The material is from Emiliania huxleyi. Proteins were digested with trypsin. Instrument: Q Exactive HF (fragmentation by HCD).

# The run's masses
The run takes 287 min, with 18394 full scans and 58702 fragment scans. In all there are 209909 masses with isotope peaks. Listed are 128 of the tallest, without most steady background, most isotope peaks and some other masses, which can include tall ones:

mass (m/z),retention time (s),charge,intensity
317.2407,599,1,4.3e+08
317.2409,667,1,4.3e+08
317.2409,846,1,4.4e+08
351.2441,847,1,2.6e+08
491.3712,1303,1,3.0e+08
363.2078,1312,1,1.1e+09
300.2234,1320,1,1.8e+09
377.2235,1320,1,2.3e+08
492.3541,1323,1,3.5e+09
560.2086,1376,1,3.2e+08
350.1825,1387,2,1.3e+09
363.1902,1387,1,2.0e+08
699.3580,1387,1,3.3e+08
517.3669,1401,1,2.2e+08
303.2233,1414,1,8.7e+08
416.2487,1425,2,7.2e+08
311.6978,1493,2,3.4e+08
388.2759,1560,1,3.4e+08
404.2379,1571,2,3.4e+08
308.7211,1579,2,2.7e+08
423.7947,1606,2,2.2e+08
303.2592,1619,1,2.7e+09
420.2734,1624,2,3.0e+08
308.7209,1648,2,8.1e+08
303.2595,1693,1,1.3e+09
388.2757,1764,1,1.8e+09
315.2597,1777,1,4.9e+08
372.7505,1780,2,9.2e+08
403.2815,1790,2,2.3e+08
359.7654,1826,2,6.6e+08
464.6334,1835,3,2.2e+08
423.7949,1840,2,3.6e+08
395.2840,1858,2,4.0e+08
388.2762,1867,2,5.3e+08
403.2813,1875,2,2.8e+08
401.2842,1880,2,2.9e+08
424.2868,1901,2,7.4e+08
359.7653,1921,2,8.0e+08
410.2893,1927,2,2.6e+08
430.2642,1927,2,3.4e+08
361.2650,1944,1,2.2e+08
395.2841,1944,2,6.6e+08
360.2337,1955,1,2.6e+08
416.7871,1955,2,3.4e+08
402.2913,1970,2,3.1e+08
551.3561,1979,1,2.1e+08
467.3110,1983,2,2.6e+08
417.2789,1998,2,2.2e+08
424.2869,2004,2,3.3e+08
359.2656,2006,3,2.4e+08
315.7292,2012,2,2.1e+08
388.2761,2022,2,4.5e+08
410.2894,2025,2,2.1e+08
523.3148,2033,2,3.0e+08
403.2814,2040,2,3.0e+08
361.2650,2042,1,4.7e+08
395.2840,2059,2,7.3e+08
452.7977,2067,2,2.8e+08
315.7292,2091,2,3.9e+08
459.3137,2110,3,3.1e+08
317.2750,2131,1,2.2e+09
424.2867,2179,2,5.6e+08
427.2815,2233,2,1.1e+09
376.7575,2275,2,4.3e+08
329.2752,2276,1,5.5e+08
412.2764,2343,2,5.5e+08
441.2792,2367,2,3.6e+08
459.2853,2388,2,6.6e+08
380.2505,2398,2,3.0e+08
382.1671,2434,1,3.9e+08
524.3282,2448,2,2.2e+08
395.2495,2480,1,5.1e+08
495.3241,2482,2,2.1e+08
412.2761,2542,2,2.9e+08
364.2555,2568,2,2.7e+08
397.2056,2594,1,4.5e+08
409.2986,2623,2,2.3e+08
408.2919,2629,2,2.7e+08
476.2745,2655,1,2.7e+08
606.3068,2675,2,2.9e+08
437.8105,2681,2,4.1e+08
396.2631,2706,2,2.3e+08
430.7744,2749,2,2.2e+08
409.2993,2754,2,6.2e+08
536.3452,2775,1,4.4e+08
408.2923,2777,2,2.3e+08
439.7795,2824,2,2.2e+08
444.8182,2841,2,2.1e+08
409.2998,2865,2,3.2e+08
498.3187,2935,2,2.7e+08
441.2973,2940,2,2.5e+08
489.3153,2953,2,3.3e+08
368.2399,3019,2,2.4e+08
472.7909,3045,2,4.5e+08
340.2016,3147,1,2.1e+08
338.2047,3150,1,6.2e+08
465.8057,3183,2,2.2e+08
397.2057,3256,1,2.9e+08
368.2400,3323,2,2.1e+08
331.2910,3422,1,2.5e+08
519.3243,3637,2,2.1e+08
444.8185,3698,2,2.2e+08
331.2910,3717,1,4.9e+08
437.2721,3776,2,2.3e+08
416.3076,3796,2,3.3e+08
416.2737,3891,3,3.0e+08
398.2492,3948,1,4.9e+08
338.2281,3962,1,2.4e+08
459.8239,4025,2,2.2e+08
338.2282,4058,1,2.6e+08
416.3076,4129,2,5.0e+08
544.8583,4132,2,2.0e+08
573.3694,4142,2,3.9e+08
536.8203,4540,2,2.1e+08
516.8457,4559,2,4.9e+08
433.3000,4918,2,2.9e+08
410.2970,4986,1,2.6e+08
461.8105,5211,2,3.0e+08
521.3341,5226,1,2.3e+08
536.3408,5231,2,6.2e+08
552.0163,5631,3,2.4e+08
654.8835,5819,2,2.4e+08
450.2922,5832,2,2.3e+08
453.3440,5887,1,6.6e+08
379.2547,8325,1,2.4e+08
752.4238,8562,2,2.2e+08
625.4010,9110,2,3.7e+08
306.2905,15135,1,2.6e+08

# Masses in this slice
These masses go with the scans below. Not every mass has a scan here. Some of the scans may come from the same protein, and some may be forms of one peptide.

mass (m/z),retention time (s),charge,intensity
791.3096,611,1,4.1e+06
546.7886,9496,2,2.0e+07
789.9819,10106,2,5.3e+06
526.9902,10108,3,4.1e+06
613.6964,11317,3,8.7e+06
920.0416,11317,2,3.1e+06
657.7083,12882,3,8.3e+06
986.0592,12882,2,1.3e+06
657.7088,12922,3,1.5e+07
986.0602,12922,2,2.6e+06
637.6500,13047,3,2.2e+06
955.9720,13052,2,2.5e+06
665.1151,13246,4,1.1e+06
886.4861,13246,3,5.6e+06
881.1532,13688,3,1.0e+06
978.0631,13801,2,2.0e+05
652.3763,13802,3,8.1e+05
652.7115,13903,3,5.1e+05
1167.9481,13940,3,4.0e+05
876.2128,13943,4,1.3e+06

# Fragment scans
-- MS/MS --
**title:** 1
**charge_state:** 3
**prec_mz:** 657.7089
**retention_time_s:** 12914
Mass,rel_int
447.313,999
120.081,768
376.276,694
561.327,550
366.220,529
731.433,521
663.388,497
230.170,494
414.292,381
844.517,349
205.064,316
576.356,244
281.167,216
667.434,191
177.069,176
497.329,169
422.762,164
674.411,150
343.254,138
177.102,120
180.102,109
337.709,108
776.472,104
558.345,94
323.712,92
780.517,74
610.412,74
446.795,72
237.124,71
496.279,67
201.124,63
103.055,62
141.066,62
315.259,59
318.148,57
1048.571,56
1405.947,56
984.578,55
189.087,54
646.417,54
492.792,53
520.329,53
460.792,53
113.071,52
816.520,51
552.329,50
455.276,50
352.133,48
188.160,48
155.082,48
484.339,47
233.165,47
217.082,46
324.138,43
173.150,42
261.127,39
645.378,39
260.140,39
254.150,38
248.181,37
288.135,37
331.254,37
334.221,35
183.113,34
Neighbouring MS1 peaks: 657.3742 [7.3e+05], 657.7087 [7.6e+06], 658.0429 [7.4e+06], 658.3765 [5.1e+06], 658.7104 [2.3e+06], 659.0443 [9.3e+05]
Interpreted peaks: 447.313 = y2, 120.081 = imm. F, 376.276 = y1, 561.327 = b3, 731.433 = b5, 663.388 = y4, 230.170 = whole tag, 414.292 = b2, 844.517 = b6, 205.064 = internal-M(ox)G, 576.356 = y3, 667.434 = b5-CH4SO, 177.069 = internal-M(ox)G-CO, 497.329 = b3-CH4SO, 674.411 = b4, 343.254 = b1, 776.472 = y5, 558.345 = y3-H2O, 780.517 = b6-CH4SO, 610.412 = b4-CH4SO, 201.124 = internal-LS, 315.259 = a1, 318.148 = internal-M(ox)IG, 1048.571 = b8, 984.578 = b8-CH4SO, 189.087 = internal-SE-CO, 646.417 = a4, 816.520 = a6, 352.133 = internal-M(ox)GF, 217.082 = internal-SE, 261.127 = internal-M(ox)I, 645.378 = y4-H2O, 183.113 = internal-LS-H2O
Top candidate: (tmt)-LAM(ox)IGLM(ox)GFLSEAK(tmt)
Reliability: very strong

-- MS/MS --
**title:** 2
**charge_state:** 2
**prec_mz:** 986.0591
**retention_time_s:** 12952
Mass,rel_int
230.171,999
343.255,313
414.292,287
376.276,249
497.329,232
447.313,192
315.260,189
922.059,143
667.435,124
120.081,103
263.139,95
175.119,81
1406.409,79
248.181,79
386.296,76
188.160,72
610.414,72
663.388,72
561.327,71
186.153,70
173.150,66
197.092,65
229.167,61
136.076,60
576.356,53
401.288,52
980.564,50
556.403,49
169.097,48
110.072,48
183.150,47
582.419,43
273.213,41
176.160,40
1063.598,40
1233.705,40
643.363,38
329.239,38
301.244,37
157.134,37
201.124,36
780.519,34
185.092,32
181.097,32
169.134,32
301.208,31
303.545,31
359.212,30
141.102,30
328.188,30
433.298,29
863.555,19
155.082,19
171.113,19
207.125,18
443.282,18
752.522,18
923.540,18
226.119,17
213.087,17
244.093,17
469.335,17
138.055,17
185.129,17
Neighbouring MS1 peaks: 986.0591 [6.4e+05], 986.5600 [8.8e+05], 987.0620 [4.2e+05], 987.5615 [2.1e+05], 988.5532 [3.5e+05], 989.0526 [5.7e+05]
The same neutral mass as scan 1, at another charge. Shared peaks include that scan's b1, b2, b3, y1, y2, y3 and y4.
Interpreted peaks: 230.171 = whole tag, 343.255 = b1, 414.292 = b2, 376.276 = y1, 497.329 = b3-CH4SO, 447.313 = y2, 315.260 = a1, 667.435 = b5-CH4SO, 120.081 = imm. F, 386.296 = a2, 610.414 = b4-CH4SO, 663.388 = y4, 561.327 = b3, 576.356 = y3, 980.564 = y7, 1063.598 = y8-CH4SO, 1233.705 = y10-CH4SO, 780.519 = b6-CH4SO, 923.540 = y6
Top candidate: (tmt)-LAM(ox)IGLM(ox)GFLSEAK(tmt)
Reliability: very strong

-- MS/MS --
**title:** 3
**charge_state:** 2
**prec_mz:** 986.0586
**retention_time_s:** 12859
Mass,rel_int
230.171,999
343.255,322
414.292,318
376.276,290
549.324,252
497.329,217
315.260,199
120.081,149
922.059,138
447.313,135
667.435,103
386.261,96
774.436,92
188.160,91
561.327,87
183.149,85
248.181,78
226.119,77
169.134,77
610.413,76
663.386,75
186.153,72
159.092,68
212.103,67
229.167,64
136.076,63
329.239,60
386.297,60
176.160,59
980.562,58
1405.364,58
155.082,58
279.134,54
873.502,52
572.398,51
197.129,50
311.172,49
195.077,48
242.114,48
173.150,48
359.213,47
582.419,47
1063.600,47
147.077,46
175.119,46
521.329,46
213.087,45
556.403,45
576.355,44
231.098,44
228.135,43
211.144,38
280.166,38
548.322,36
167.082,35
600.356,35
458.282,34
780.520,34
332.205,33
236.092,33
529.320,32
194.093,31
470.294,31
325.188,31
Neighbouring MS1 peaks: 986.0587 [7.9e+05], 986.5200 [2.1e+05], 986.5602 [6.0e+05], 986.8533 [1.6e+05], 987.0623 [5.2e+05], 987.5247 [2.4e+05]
Same precursor as scan 2, but 2 min earlier. The peaks in common include that scan's b1, b2, b3, y1, y2, y3, y4 and y7.
Interpreted peaks: 230.171 = whole tag, 343.255 = b1, 414.292 = b2, 376.276 = y1, 497.329 = b3-CH4SO, 315.260 = a1, 120.081 = imm. F, 447.313 = y2, 667.435 = b5-CH4SO, 561.327 = b3, 610.413 = b4-CH4SO, 663.386 = y4, 386.297 = a2, 980.562 = y7, 1063.600 = y8-CH4SO, 576.355 = y3, 780.520 = b6-CH4SO
Top candidate: (tmt)-LAM(ox)IGLM(ox)GFLSEAK(tmt)
Reliability: very strong

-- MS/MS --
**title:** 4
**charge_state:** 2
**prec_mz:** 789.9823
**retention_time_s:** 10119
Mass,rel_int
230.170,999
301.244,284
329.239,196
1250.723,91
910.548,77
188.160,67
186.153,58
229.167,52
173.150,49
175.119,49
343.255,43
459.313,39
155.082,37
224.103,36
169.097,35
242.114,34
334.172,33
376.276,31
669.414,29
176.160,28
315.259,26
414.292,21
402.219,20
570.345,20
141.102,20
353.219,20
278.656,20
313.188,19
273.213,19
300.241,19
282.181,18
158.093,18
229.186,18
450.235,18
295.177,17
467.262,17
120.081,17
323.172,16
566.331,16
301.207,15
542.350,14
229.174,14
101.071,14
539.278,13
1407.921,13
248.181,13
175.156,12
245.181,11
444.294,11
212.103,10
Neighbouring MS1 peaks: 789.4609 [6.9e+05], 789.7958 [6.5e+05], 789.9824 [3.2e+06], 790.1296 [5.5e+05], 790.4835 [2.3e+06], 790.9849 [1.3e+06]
Interpreted peaks: 230.170 = whole tag, 301.244 = a1, 329.239 = b1, 1250.723 = y13, 910.548 = y9, 175.119 = y1, 224.103 = internal-PGS-H2O, 242.114 = internal-PGS, 669.414 = b5, 570.345 = b4, 353.219 = internal-PALA, 282.181 = internal-PAL, 158.093 = y1-NH3, 467.262 = internal-PALAN, 566.331 = internal-PALANV, 542.350 = a4, 444.294 = y4
Top candidate: (tmt)-VPGSVPALANVGIR
Reliability: moderate

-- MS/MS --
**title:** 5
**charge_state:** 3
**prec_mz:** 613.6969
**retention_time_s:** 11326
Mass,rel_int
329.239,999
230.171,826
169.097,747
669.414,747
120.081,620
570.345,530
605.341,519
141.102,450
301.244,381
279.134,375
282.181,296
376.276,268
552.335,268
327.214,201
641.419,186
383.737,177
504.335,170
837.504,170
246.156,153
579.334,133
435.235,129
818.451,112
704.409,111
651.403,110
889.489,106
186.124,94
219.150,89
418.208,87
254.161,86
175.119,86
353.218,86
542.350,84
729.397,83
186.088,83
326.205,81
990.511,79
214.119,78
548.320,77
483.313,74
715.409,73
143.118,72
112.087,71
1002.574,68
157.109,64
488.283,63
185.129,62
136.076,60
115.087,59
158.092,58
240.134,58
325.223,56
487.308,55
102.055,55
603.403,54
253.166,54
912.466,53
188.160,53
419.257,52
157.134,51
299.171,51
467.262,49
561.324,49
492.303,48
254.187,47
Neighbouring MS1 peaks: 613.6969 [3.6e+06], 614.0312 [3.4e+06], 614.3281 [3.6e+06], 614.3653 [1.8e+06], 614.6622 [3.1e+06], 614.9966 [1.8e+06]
Interpreted peaks: 329.239 = b1, 230.171 = whole tag, 169.097 = internal-PA, 669.414 = b5, 570.345 = b4, 605.341 = y5, 141.102 = internal-PA-CO, 301.244 = a1, 279.134 = y2, 282.181 = internal-PAL, 552.335 = b4-H2O, 327.214 = internal-GIR, 641.419 = a5, 837.504 = b7, 435.235 = y3, 818.451 = y7, 704.409 = y6, 651.403 = b5-H2O, 889.489 = y8, 186.124 = internal-NV-CO, 418.208 = y3-NH3, 254.161 = internal-RP, 353.218 = internal-PALA, 542.350 = a4, 186.088 = internal-AN, 214.119 = internal-NV, 548.320 = y4, 483.313 = b3, 112.087 = imm. R-NH3, 1002.574 = y9, 185.129 = internal-AL, 136.076 = imm. Y, 158.092 = internal-AN-CO, 157.134 = internal-AL-CO, 299.171 = internal-LAN, 467.262 = internal-PALAN
Top candidate: (tmt)-VPGSVPALANVGIRPY
Reliability: very strong

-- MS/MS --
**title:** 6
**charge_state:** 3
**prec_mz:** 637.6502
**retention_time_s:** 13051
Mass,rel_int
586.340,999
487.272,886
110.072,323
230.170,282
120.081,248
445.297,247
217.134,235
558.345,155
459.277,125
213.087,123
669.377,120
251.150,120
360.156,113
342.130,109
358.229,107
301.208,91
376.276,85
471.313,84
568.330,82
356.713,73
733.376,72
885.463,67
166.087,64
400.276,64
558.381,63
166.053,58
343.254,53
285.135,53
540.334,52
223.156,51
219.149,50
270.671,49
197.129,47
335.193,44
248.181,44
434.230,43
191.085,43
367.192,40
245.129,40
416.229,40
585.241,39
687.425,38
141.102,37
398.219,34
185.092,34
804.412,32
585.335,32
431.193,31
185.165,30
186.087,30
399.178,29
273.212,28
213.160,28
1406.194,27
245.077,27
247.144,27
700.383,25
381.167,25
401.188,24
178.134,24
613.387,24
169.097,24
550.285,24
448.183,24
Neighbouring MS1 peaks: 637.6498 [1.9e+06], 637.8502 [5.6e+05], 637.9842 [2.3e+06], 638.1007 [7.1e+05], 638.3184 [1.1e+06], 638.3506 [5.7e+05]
Interpreted peaks: 586.340 = b4, 487.272 = b3, 110.072 = imm. H, 230.170 = whole tag, 120.081 = imm. F, 217.134 = internal-PF-CO, 558.345 = a4, 459.277 = a3, 669.377 = b5-CH4SO, 251.150 = internal-HL, 360.156 = internal-PFD, 358.229 = b2, 301.208 = b1, 568.330 = b4-H2O, 733.376 = b5, 166.087 = y1, 285.135 = internal-FH, 223.156 = internal-HL-CO, 245.129 = internal-PF, 416.229 = y3, 141.102 = internal-AP-CO, 398.219 = y3-H2O, 804.412 = b6, 431.193 = internal-APFD, 186.087 = internal-AN, 399.178 = internal-NFH, 273.212 = a1, 169.097 = internal-AP, 448.183 = internal-FDAN
Top candidate: (tmt)-AGEVM(ox)APFDANFHLF
Reliability: very strong

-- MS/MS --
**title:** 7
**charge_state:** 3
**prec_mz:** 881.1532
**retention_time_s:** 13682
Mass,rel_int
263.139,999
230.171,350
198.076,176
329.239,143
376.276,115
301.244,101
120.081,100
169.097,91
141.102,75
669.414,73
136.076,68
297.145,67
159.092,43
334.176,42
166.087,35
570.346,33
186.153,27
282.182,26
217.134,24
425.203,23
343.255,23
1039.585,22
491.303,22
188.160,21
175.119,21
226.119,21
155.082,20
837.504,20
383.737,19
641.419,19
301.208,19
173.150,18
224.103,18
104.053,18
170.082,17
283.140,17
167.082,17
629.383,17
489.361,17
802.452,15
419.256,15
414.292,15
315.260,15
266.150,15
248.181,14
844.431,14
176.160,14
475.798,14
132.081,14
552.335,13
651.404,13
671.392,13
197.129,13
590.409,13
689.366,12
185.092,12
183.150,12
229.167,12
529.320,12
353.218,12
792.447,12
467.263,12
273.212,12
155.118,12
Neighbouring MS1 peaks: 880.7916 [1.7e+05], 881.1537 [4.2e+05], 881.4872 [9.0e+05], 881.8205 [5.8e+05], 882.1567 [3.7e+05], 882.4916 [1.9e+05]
Relative to scan 5, this peptide measures about 802.37 Da heavier. Shared peaks include that scan's b1, b4, b5 and b7.
Interpreted peaks: 263.139 = y2, 230.171 = whole tag, 329.239 = b1, 301.244 = a1, 120.081 = imm. F, 169.097 = internal-PA, 141.102 = internal-PA-CO, 669.414 = b5, 136.076 = imm. Y, 334.176 = y3, 166.087 = y1, 570.346 = b4, 282.182 = internal-PAL, 1039.585 = b19^2, 155.082 = internal-PG, 837.504 = b7, 641.419 = a5, 104.053 = imm. M, 552.335 = b4-H2O, 651.404 = b5-H2O, 197.129 = internal-VP, 353.218 = internal-PALA, 467.263 = internal-PALAN
Top candidate: (tmt)-VPGSVPALANVGIRPYAGEVMAPF
Reliability: strong

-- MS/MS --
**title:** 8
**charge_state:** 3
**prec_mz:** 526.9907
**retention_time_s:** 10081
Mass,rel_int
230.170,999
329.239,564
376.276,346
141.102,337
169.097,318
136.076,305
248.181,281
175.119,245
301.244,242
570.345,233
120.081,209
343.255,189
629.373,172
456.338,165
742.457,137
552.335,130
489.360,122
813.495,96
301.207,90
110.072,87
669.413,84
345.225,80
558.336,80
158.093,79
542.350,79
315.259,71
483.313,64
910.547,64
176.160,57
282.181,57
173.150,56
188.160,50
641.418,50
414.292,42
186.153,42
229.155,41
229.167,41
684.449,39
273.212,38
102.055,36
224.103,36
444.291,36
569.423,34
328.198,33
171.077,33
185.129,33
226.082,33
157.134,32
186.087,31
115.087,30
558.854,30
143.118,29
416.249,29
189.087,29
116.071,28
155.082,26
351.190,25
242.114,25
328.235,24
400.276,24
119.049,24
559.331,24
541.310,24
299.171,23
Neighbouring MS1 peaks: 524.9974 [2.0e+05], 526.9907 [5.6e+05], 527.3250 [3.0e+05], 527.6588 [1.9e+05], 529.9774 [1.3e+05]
Against scan 5, the neutral mass is about 260.12 Da lighter. The peaks in common include scan 5's b1, b3, b4 and b5. Shifted by that mass: scan 5's y3 to 175.119 (y1 here), y5 to 345.225 (y3 here), y6 to 444.291 (y4 here), y7 to 558.336 (y5 here), y8 to 629.373 (y6 here).
Interpreted peaks: 230.170 = whole tag, 329.239 = b1, 175.119 = y1, 301.244 = a1, 570.345 = b4, 629.373 = y6, 742.457 = y7, 552.335 = b4-H2O, 813.495 = y8, 669.413 = b5, 345.225 = y3, 558.336 = y5, 158.093 = y1-NH3, 542.350 = a4, 483.313 = b3, 910.547 = y9, 282.181 = internal-PAL, 641.418 = a5, 224.103 = internal-PGS-H2O, 444.291 = y4, 328.198 = y3-NH3, 242.114 = internal-PGS, 541.310 = y5-NH3, 299.171 = internal-LAN
Top candidate: (tmt)-VPGSVPALANVGIR
Reliability: very strong

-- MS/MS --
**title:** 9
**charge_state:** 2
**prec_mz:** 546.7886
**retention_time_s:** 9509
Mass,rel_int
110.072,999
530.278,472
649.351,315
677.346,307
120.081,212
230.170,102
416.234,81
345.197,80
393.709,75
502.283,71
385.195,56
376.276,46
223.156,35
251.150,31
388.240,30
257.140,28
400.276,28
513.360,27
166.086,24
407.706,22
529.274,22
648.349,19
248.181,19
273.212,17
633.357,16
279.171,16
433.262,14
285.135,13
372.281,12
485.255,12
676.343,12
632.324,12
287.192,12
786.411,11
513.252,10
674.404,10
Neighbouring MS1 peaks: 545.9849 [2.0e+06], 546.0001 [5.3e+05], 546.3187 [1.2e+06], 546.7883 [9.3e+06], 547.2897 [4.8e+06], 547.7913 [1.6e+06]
Interpreted peaks: 110.072 = imm. H, 530.278 = b3, 649.351 = a4, 677.346 = b4, 120.081 = imm. F, 230.170 = whole tag, 416.234 = b2, 345.197 = b1, 502.283 = a3, 223.156 = internal-HL-CO, 251.150 = internal-HL, 388.240 = a2, 257.140 = internal-FH-CO, 166.086 = y1, 407.706 = b5^2, 279.171 = y2, 285.135 = internal-FH, 513.252 = b3-NH3
Top candidate: (tmt)-DANFHLF
Reliability: strong

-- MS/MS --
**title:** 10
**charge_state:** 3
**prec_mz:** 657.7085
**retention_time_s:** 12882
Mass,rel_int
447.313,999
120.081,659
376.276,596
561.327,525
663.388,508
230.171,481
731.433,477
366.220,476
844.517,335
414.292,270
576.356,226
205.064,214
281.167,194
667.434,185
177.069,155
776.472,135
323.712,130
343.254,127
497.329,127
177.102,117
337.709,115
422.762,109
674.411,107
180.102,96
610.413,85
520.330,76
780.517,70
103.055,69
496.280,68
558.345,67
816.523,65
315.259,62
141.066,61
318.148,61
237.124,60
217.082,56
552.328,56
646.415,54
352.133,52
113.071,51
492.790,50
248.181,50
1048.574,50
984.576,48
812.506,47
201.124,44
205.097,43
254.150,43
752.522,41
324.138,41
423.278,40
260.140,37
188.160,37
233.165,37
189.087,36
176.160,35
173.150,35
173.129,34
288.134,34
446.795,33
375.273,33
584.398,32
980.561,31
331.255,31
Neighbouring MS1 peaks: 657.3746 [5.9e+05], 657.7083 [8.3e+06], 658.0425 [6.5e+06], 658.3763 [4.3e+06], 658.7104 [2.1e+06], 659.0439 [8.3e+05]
Same neutral mass as scan 2, at another charge. Shared peaks include that scan's b1, b2, b3, y1, y2, y3, y4 and y7.
Interpreted peaks: 447.313 = y2, 120.081 = imm. F, 376.276 = y1, 561.327 = b3, 663.388 = y4, 230.171 = whole tag, 731.433 = b5, 844.517 = b6, 414.292 = b2, 576.356 = y3, 205.064 = internal-M(ox)G, 667.434 = b5-CH4SO, 177.069 = internal-M(ox)G-CO, 776.472 = y5, 343.254 = b1, 497.329 = b3-CH4SO, 177.102 = internal-GF-CO, 674.411 = b4, 610.413 = b4-CH4SO, 780.517 = b6-CH4SO, 558.345 = y3-H2O, 816.523 = a6, 315.259 = a1, 318.148 = internal-M(ox)IG, 217.082 = internal-SE, 646.415 = a4, 352.133 = internal-M(ox)GF, 1048.574 = b8, 984.576 = b8-CH4SO, 201.124 = internal-LS, 205.097 = internal-GF, 189.087 = internal-SE-CO, 173.129 = internal-LS-CO, 980.561 = y7
Top candidate: (tmt)-LAM(ox)IGLM(ox)GFLSEAK(tmt)
Reliability: very strong

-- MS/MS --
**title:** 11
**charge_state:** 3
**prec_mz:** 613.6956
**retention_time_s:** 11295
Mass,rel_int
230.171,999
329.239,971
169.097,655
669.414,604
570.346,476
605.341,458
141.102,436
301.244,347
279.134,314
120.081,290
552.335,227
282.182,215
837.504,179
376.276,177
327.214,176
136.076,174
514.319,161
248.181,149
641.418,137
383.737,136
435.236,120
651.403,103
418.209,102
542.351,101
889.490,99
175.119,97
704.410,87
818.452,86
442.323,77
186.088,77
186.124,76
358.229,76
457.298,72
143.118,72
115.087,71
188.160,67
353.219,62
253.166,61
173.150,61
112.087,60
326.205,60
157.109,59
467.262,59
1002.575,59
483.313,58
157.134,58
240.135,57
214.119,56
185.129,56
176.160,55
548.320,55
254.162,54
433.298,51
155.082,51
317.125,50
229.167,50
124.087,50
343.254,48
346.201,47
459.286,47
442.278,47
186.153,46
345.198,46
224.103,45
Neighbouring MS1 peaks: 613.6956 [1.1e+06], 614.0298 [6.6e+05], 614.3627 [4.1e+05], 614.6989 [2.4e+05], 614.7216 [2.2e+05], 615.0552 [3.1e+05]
Same precursor as scan 5. Recurring here: that scan's y2, y3, y4, y5, y6, y7, y8 and y9.
Interpreted peaks: 230.171 = whole tag, 329.239 = b1, 169.097 = internal-PA, 669.414 = b5, 570.346 = b4, 605.341 = y5, 141.102 = internal-PA-CO, 301.244 = a1, 279.134 = y2, 552.335 = b4-H2O, 282.182 = internal-PAL, 837.504 = b7, 327.214 = internal-GIR, 136.076 = imm. Y, 641.418 = a5, 435.236 = y3, 651.403 = b5-H2O, 418.209 = y3-NH3, 542.351 = a4, 889.490 = y8, 704.410 = y6, 818.452 = y7, 186.088 = internal-AN, 186.124 = internal-NV-CO, 353.219 = internal-PALA, 112.087 = imm. R-NH3, 467.262 = internal-PALAN, 1002.575 = y9, 483.313 = b3, 157.134 = internal-AL-CO, 214.119 = internal-NV, 185.129 = internal-AL, 548.320 = y4, 254.162 = internal-RP, 155.082 = internal-PG
Top candidate: (tmt)-VPGSVPALANVGIRPY
Reliability: very strong

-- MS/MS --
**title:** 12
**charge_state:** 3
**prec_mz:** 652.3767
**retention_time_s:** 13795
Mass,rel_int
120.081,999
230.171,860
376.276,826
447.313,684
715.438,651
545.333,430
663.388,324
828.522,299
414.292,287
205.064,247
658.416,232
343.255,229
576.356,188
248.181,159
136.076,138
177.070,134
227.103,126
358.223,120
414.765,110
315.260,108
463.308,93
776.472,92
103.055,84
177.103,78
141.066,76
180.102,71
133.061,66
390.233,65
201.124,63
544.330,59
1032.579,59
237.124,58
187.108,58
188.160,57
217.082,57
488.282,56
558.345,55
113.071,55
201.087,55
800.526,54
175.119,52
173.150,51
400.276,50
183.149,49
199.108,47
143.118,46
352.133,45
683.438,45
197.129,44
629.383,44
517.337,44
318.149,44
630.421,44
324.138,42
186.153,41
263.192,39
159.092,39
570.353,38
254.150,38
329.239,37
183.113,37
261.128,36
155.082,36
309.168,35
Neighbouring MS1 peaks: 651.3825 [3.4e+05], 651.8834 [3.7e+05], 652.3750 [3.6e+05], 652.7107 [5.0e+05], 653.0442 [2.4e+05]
Compared with scan 3, the neutral mass is about 15.99 Da lighter. The peaks in common include scan 3's b1, b2, y1, y2, y3 and y4. Shifted by that mass: that scan's b3 to 545.333.
Interpreted peaks: 120.081 = imm. F, 230.171 = whole tag, 376.276 = y1, 447.313 = y2, 715.438 = b5, 545.333 = b3, 663.388 = y4, 828.522 = b6, 414.292 = b2, 205.064 = internal-M(ox)G, 658.416 = b4, 343.255 = b1, 576.356 = y3, 177.070 = internal-M(ox)G-CO, 315.260 = a1, 776.472 = y5, 201.124 = internal-LS, 1032.579 = b8, 217.082 = internal-SE, 558.345 = y3-H2O, 201.087 = internal-EA, 800.526 = a6, 352.133 = internal-M(ox)GF, 517.337 = a3, 318.149 = internal-GLM(ox), 630.421 = a4, 183.113 = internal-LS-H2O, 261.128 = internal-LM(ox)
Top candidate: (tmt)-LAMIGLM(ox)GFLSEAK(tmt)
Reliability: very strong

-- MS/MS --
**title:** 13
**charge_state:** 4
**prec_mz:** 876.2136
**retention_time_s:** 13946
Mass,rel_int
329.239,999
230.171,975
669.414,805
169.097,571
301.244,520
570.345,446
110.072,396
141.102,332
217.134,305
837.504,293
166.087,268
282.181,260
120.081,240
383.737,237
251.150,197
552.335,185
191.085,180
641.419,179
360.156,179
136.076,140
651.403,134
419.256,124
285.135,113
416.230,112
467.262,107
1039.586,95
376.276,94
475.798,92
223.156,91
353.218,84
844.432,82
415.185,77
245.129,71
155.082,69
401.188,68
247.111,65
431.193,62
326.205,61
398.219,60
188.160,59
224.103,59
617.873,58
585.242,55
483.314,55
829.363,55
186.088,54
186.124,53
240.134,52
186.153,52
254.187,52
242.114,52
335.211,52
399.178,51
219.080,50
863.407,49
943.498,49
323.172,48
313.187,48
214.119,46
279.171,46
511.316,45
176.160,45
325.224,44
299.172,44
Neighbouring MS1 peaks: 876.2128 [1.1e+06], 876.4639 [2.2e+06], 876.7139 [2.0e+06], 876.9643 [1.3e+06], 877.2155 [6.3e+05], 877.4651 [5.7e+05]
Relative to scan 7, this peptide measures about 860.39 Da heavier. Recurring here: that scan's b1, b4, b5, b7, b19^2 and y1.
Interpreted peaks: 329.239 = b1, 230.171 = whole tag, 669.414 = b5, 169.097 = internal-PA, 301.244 = a1, 570.345 = b4, 110.072 = imm. H, 141.102 = internal-PA-CO, 217.134 = internal-PF-CO, 837.504 = b7, 166.087 = y1, 282.181 = internal-PAL, 120.081 = imm. F, 251.150 = internal-HL, 552.335 = b4-H2O, 191.085 = internal-M(ox)A-CO, 641.419 = a5, 360.156 = internal-PFD, 136.076 = imm. Y, 651.403 = b5-H2O, 285.135 = internal-FH, 416.230 = y3, 467.262 = internal-PALAN, 1039.586 = b19^2, 223.156 = internal-HL-CO, 353.218 = internal-PALA, 245.129 = internal-PF, 155.082 = internal-PG, 247.111 = internal-VM(ox), 431.193 = internal-APFD, 398.219 = y3-H2O, 224.103 = internal-PGS-H2O, 483.314 = b3, 186.088 = internal-AN, 186.124 = internal-NV-CO, 242.114 = internal-PGS, 399.178 = internal-NFH, 219.080 = internal-M(ox)A, 863.407 = y7, 214.119 = internal-NV, 279.171 = y2, 299.172 = internal-LAN
Top candidate: (tmt)-VPGSVPALANVGIRPYAGEVM(ox)APFDANFHLF
Reliability: strong

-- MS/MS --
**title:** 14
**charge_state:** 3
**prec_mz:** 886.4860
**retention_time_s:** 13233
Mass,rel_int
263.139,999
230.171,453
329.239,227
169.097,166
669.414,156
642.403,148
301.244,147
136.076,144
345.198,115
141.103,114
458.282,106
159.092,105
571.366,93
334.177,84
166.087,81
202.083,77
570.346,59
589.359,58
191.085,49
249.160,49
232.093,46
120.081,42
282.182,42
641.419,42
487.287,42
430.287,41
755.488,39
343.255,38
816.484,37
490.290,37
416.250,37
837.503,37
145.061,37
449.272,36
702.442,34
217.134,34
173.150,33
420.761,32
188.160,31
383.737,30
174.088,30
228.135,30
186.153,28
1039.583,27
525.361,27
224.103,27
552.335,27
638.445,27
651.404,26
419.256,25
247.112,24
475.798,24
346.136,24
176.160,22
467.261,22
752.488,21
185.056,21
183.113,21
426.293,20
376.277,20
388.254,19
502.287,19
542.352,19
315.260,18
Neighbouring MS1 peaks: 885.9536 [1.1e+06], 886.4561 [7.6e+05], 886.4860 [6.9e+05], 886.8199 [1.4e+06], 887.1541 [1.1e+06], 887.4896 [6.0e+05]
Compared with scan 7, this peptide measures about 16.00 Da heavier. Shared peaks include scan 7's b1, b4, b5, b7, b19^2, y1, y2 and y3.
Interpreted peaks: 263.139 = y2, 230.171 = whole tag, 329.239 = b1, 169.097 = internal-PA, 669.414 = b5, 301.244 = a1, 136.076 = imm. Y, 141.103 = internal-PA-CO, 334.177 = y3, 166.087 = y1, 570.346 = b4, 120.081 = imm. F, 282.182 = internal-PAL, 641.419 = a5, 837.503 = b7, 145.061 = internal-GS, 1039.583 = b19^2, 552.335 = b4-H2O, 651.404 = b5-H2O, 247.112 = internal-VM(ox), 467.261 = internal-PALAN, 426.293 = b2, 542.352 = a4
Top candidate: (tmt)-VPGSVPALANVGIRPYAGEVM(ox)APF
Reliability: strong

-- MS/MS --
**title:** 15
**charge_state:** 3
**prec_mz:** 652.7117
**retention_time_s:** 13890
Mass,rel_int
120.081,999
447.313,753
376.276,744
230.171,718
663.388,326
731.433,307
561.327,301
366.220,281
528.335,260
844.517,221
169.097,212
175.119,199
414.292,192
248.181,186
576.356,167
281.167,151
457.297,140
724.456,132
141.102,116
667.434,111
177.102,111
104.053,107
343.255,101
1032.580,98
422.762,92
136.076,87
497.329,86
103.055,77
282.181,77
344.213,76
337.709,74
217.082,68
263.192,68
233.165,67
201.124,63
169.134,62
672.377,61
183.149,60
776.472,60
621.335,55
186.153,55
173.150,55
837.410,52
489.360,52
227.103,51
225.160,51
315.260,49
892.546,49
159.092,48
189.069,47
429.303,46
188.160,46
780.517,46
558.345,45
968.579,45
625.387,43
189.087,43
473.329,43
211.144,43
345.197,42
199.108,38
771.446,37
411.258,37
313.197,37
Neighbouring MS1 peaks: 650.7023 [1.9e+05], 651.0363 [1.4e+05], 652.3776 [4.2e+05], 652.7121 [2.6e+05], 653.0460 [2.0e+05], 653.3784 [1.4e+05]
Interpreted peaks: 120.081 = imm. F, 447.313 = y2, 376.276 = y1, 230.171 = whole tag, 663.388 = y4, 731.433 = b5, 561.327 = b3, 844.517 = b6, 414.292 = b2, 576.356 = y3, 667.434 = b5-CH4SO, 104.053 = imm. M, 343.255 = b1, 1032.580 = b8, 497.329 = b3-CH4SO, 217.082 = internal-SE, 201.124 = internal-LS, 776.472 = y5, 315.260 = a1, 189.069 = internal-MG, 429.303 = y2-H2O, 780.517 = b6-CH4SO, 558.345 = y3-H2O, 968.579 = b8-CH4SO, 189.087 = internal-SE-CO
Top candidate: (tmt)-LAM(ox)IGLMGFLSEAK(tmt) selected as M+1
Reliability: very strong

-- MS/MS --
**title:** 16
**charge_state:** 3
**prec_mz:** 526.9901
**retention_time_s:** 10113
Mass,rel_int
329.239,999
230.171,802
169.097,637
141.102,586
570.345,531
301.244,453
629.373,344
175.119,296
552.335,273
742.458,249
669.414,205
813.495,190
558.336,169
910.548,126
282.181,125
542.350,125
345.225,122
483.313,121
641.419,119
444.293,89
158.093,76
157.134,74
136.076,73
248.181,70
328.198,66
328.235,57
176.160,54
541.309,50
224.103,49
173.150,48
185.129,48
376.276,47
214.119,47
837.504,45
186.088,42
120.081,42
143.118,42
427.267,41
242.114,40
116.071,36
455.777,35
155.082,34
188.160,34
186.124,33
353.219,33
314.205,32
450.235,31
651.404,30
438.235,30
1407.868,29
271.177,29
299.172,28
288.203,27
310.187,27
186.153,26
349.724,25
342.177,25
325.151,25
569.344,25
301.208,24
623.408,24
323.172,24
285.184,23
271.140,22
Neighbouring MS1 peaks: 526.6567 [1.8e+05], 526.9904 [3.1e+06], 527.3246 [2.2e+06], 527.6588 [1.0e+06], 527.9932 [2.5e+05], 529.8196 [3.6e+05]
The same precursor as scan 8. The peaks in common include scan 8's y1, y3, y4, y5, y6, y7, y8 and y9.
Interpreted peaks: 329.239 = b1, 230.171 = whole tag, 169.097 = internal-PA, 141.102 = internal-PA-CO, 570.345 = b4, 301.244 = a1, 629.373 = y6, 175.119 = y1, 552.335 = b4-H2O, 742.458 = y7, 669.414 = b5, 813.495 = y8, 558.336 = y5, 910.548 = y9, 282.181 = internal-PAL, 542.350 = a4, 345.225 = y3, 483.313 = b3, 641.419 = a5, 444.293 = y4, 158.093 = y1-NH3, 157.134 = internal-AL-CO, 328.198 = y3-NH3, 541.309 = y5-NH3, 224.103 = internal-PGS-H2O, 185.129 = internal-AL, 214.119 = internal-NV, 837.504 = b7, 186.088 = internal-AN, 427.267 = y4-NH3, 242.114 = internal-PGS, 455.777 = y9^2, 155.082 = internal-PG, 186.124 = internal-NV-CO, 353.219 = internal-PALA, 651.404 = b5-H2O, 438.235 = internal-PGSVP, 271.177 = y2-NH3, 299.172 = internal-LAN, 288.203 = y2, 342.177 = internal-ANVG, 271.140 = internal-NVG
Top candidate: (tmt)-VPGSVPALANVGIR
Reliability: very strong

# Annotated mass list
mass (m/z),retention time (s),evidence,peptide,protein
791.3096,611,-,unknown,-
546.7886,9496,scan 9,(tmt)-DANFHLF,Light harvesting protein (R1CMT6)
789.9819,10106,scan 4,(tmt)-VPGSVPALANVGIR (uncertain),"Light harvesting protein (R1CMT6), if the peptide is right"
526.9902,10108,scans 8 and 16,(tmt)-VPGSVPALANVGIR,Light harvesting protein (R1CMT6)
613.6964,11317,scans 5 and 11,(tmt)-VPGSVPALANVGIRPY,Light harvesting protein (R1CMT6)
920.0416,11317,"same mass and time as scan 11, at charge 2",(tmt)-VPGSVPALANVGIRPY,Light harvesting protein (R1CMT6)
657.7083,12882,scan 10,(tmt)-LAM(ox)IGLM(ox)GFLSEAK(tmt),Light harvesting protein (R1CMT6)
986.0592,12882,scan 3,(tmt)-LAM(ox)IGLM(ox)GFLSEAK(tmt),Light harvesting protein (R1CMT6)
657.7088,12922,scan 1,(tmt)-LAM(ox)IGLM(ox)GFLSEAK(tmt),Light harvesting protein (R1CMT6)
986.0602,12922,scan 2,(tmt)-LAM(ox)IGLM(ox)GFLSEAK(tmt),Light harvesting protein (R1CMT6)
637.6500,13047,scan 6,(tmt)-AGEVM(ox)APFDANFHLF,Light harvesting protein (R1CMT6)
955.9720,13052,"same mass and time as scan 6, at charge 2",(tmt)-AGEVM(ox)APFDANFHLF,Light harvesting protein (R1CMT6)
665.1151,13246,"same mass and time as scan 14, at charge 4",(tmt)-VPGSVPALANVGIRPYAGEVM(ox)APF,Light harvesting protein (R1CMT6)
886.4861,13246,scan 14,(tmt)-VPGSVPALANVGIRPYAGEVM(ox)APF,Light harvesting protein (R1CMT6)
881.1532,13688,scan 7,(tmt)-VPGSVPALANVGIRPYAGEVMAPF,Light harvesting protein (R1CMT6)
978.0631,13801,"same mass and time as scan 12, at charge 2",(tmt)-LAMIGLM(ox)GFLSEAK(tmt),Light harvesting protein (R1CMT6)
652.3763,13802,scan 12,(tmt)-LAMIGLM(ox)GFLSEAK(tmt),Light harvesting protein (R1CMT6)
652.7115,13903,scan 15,(tmt)-LAM(ox)IGLMGFLSEAK(tmt) selected as M+1,Light harvesting protein (R1CMT6)
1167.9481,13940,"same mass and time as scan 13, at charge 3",(tmt)-VPGSVPALANVGIRPYAGEVM(ox)APFDANFHLF,Light harvesting protein (R1CMT6)
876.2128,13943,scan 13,(tmt)-VPGSVPALANVGIRPYAGEVM(ox)APFDANFHLF,Light harvesting protein (R1CMT6)

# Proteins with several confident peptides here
- Scans 1, 2, 3, 5, 6, 7, 8, 9, 10, 11, 12, 13, 14, 15 and 16: 7 peptides of Light harvesting protein (Lhcf15_1, R1CMT6). These scans cover residues 209-253 of its 253 residues. Scan 4 may belong here too.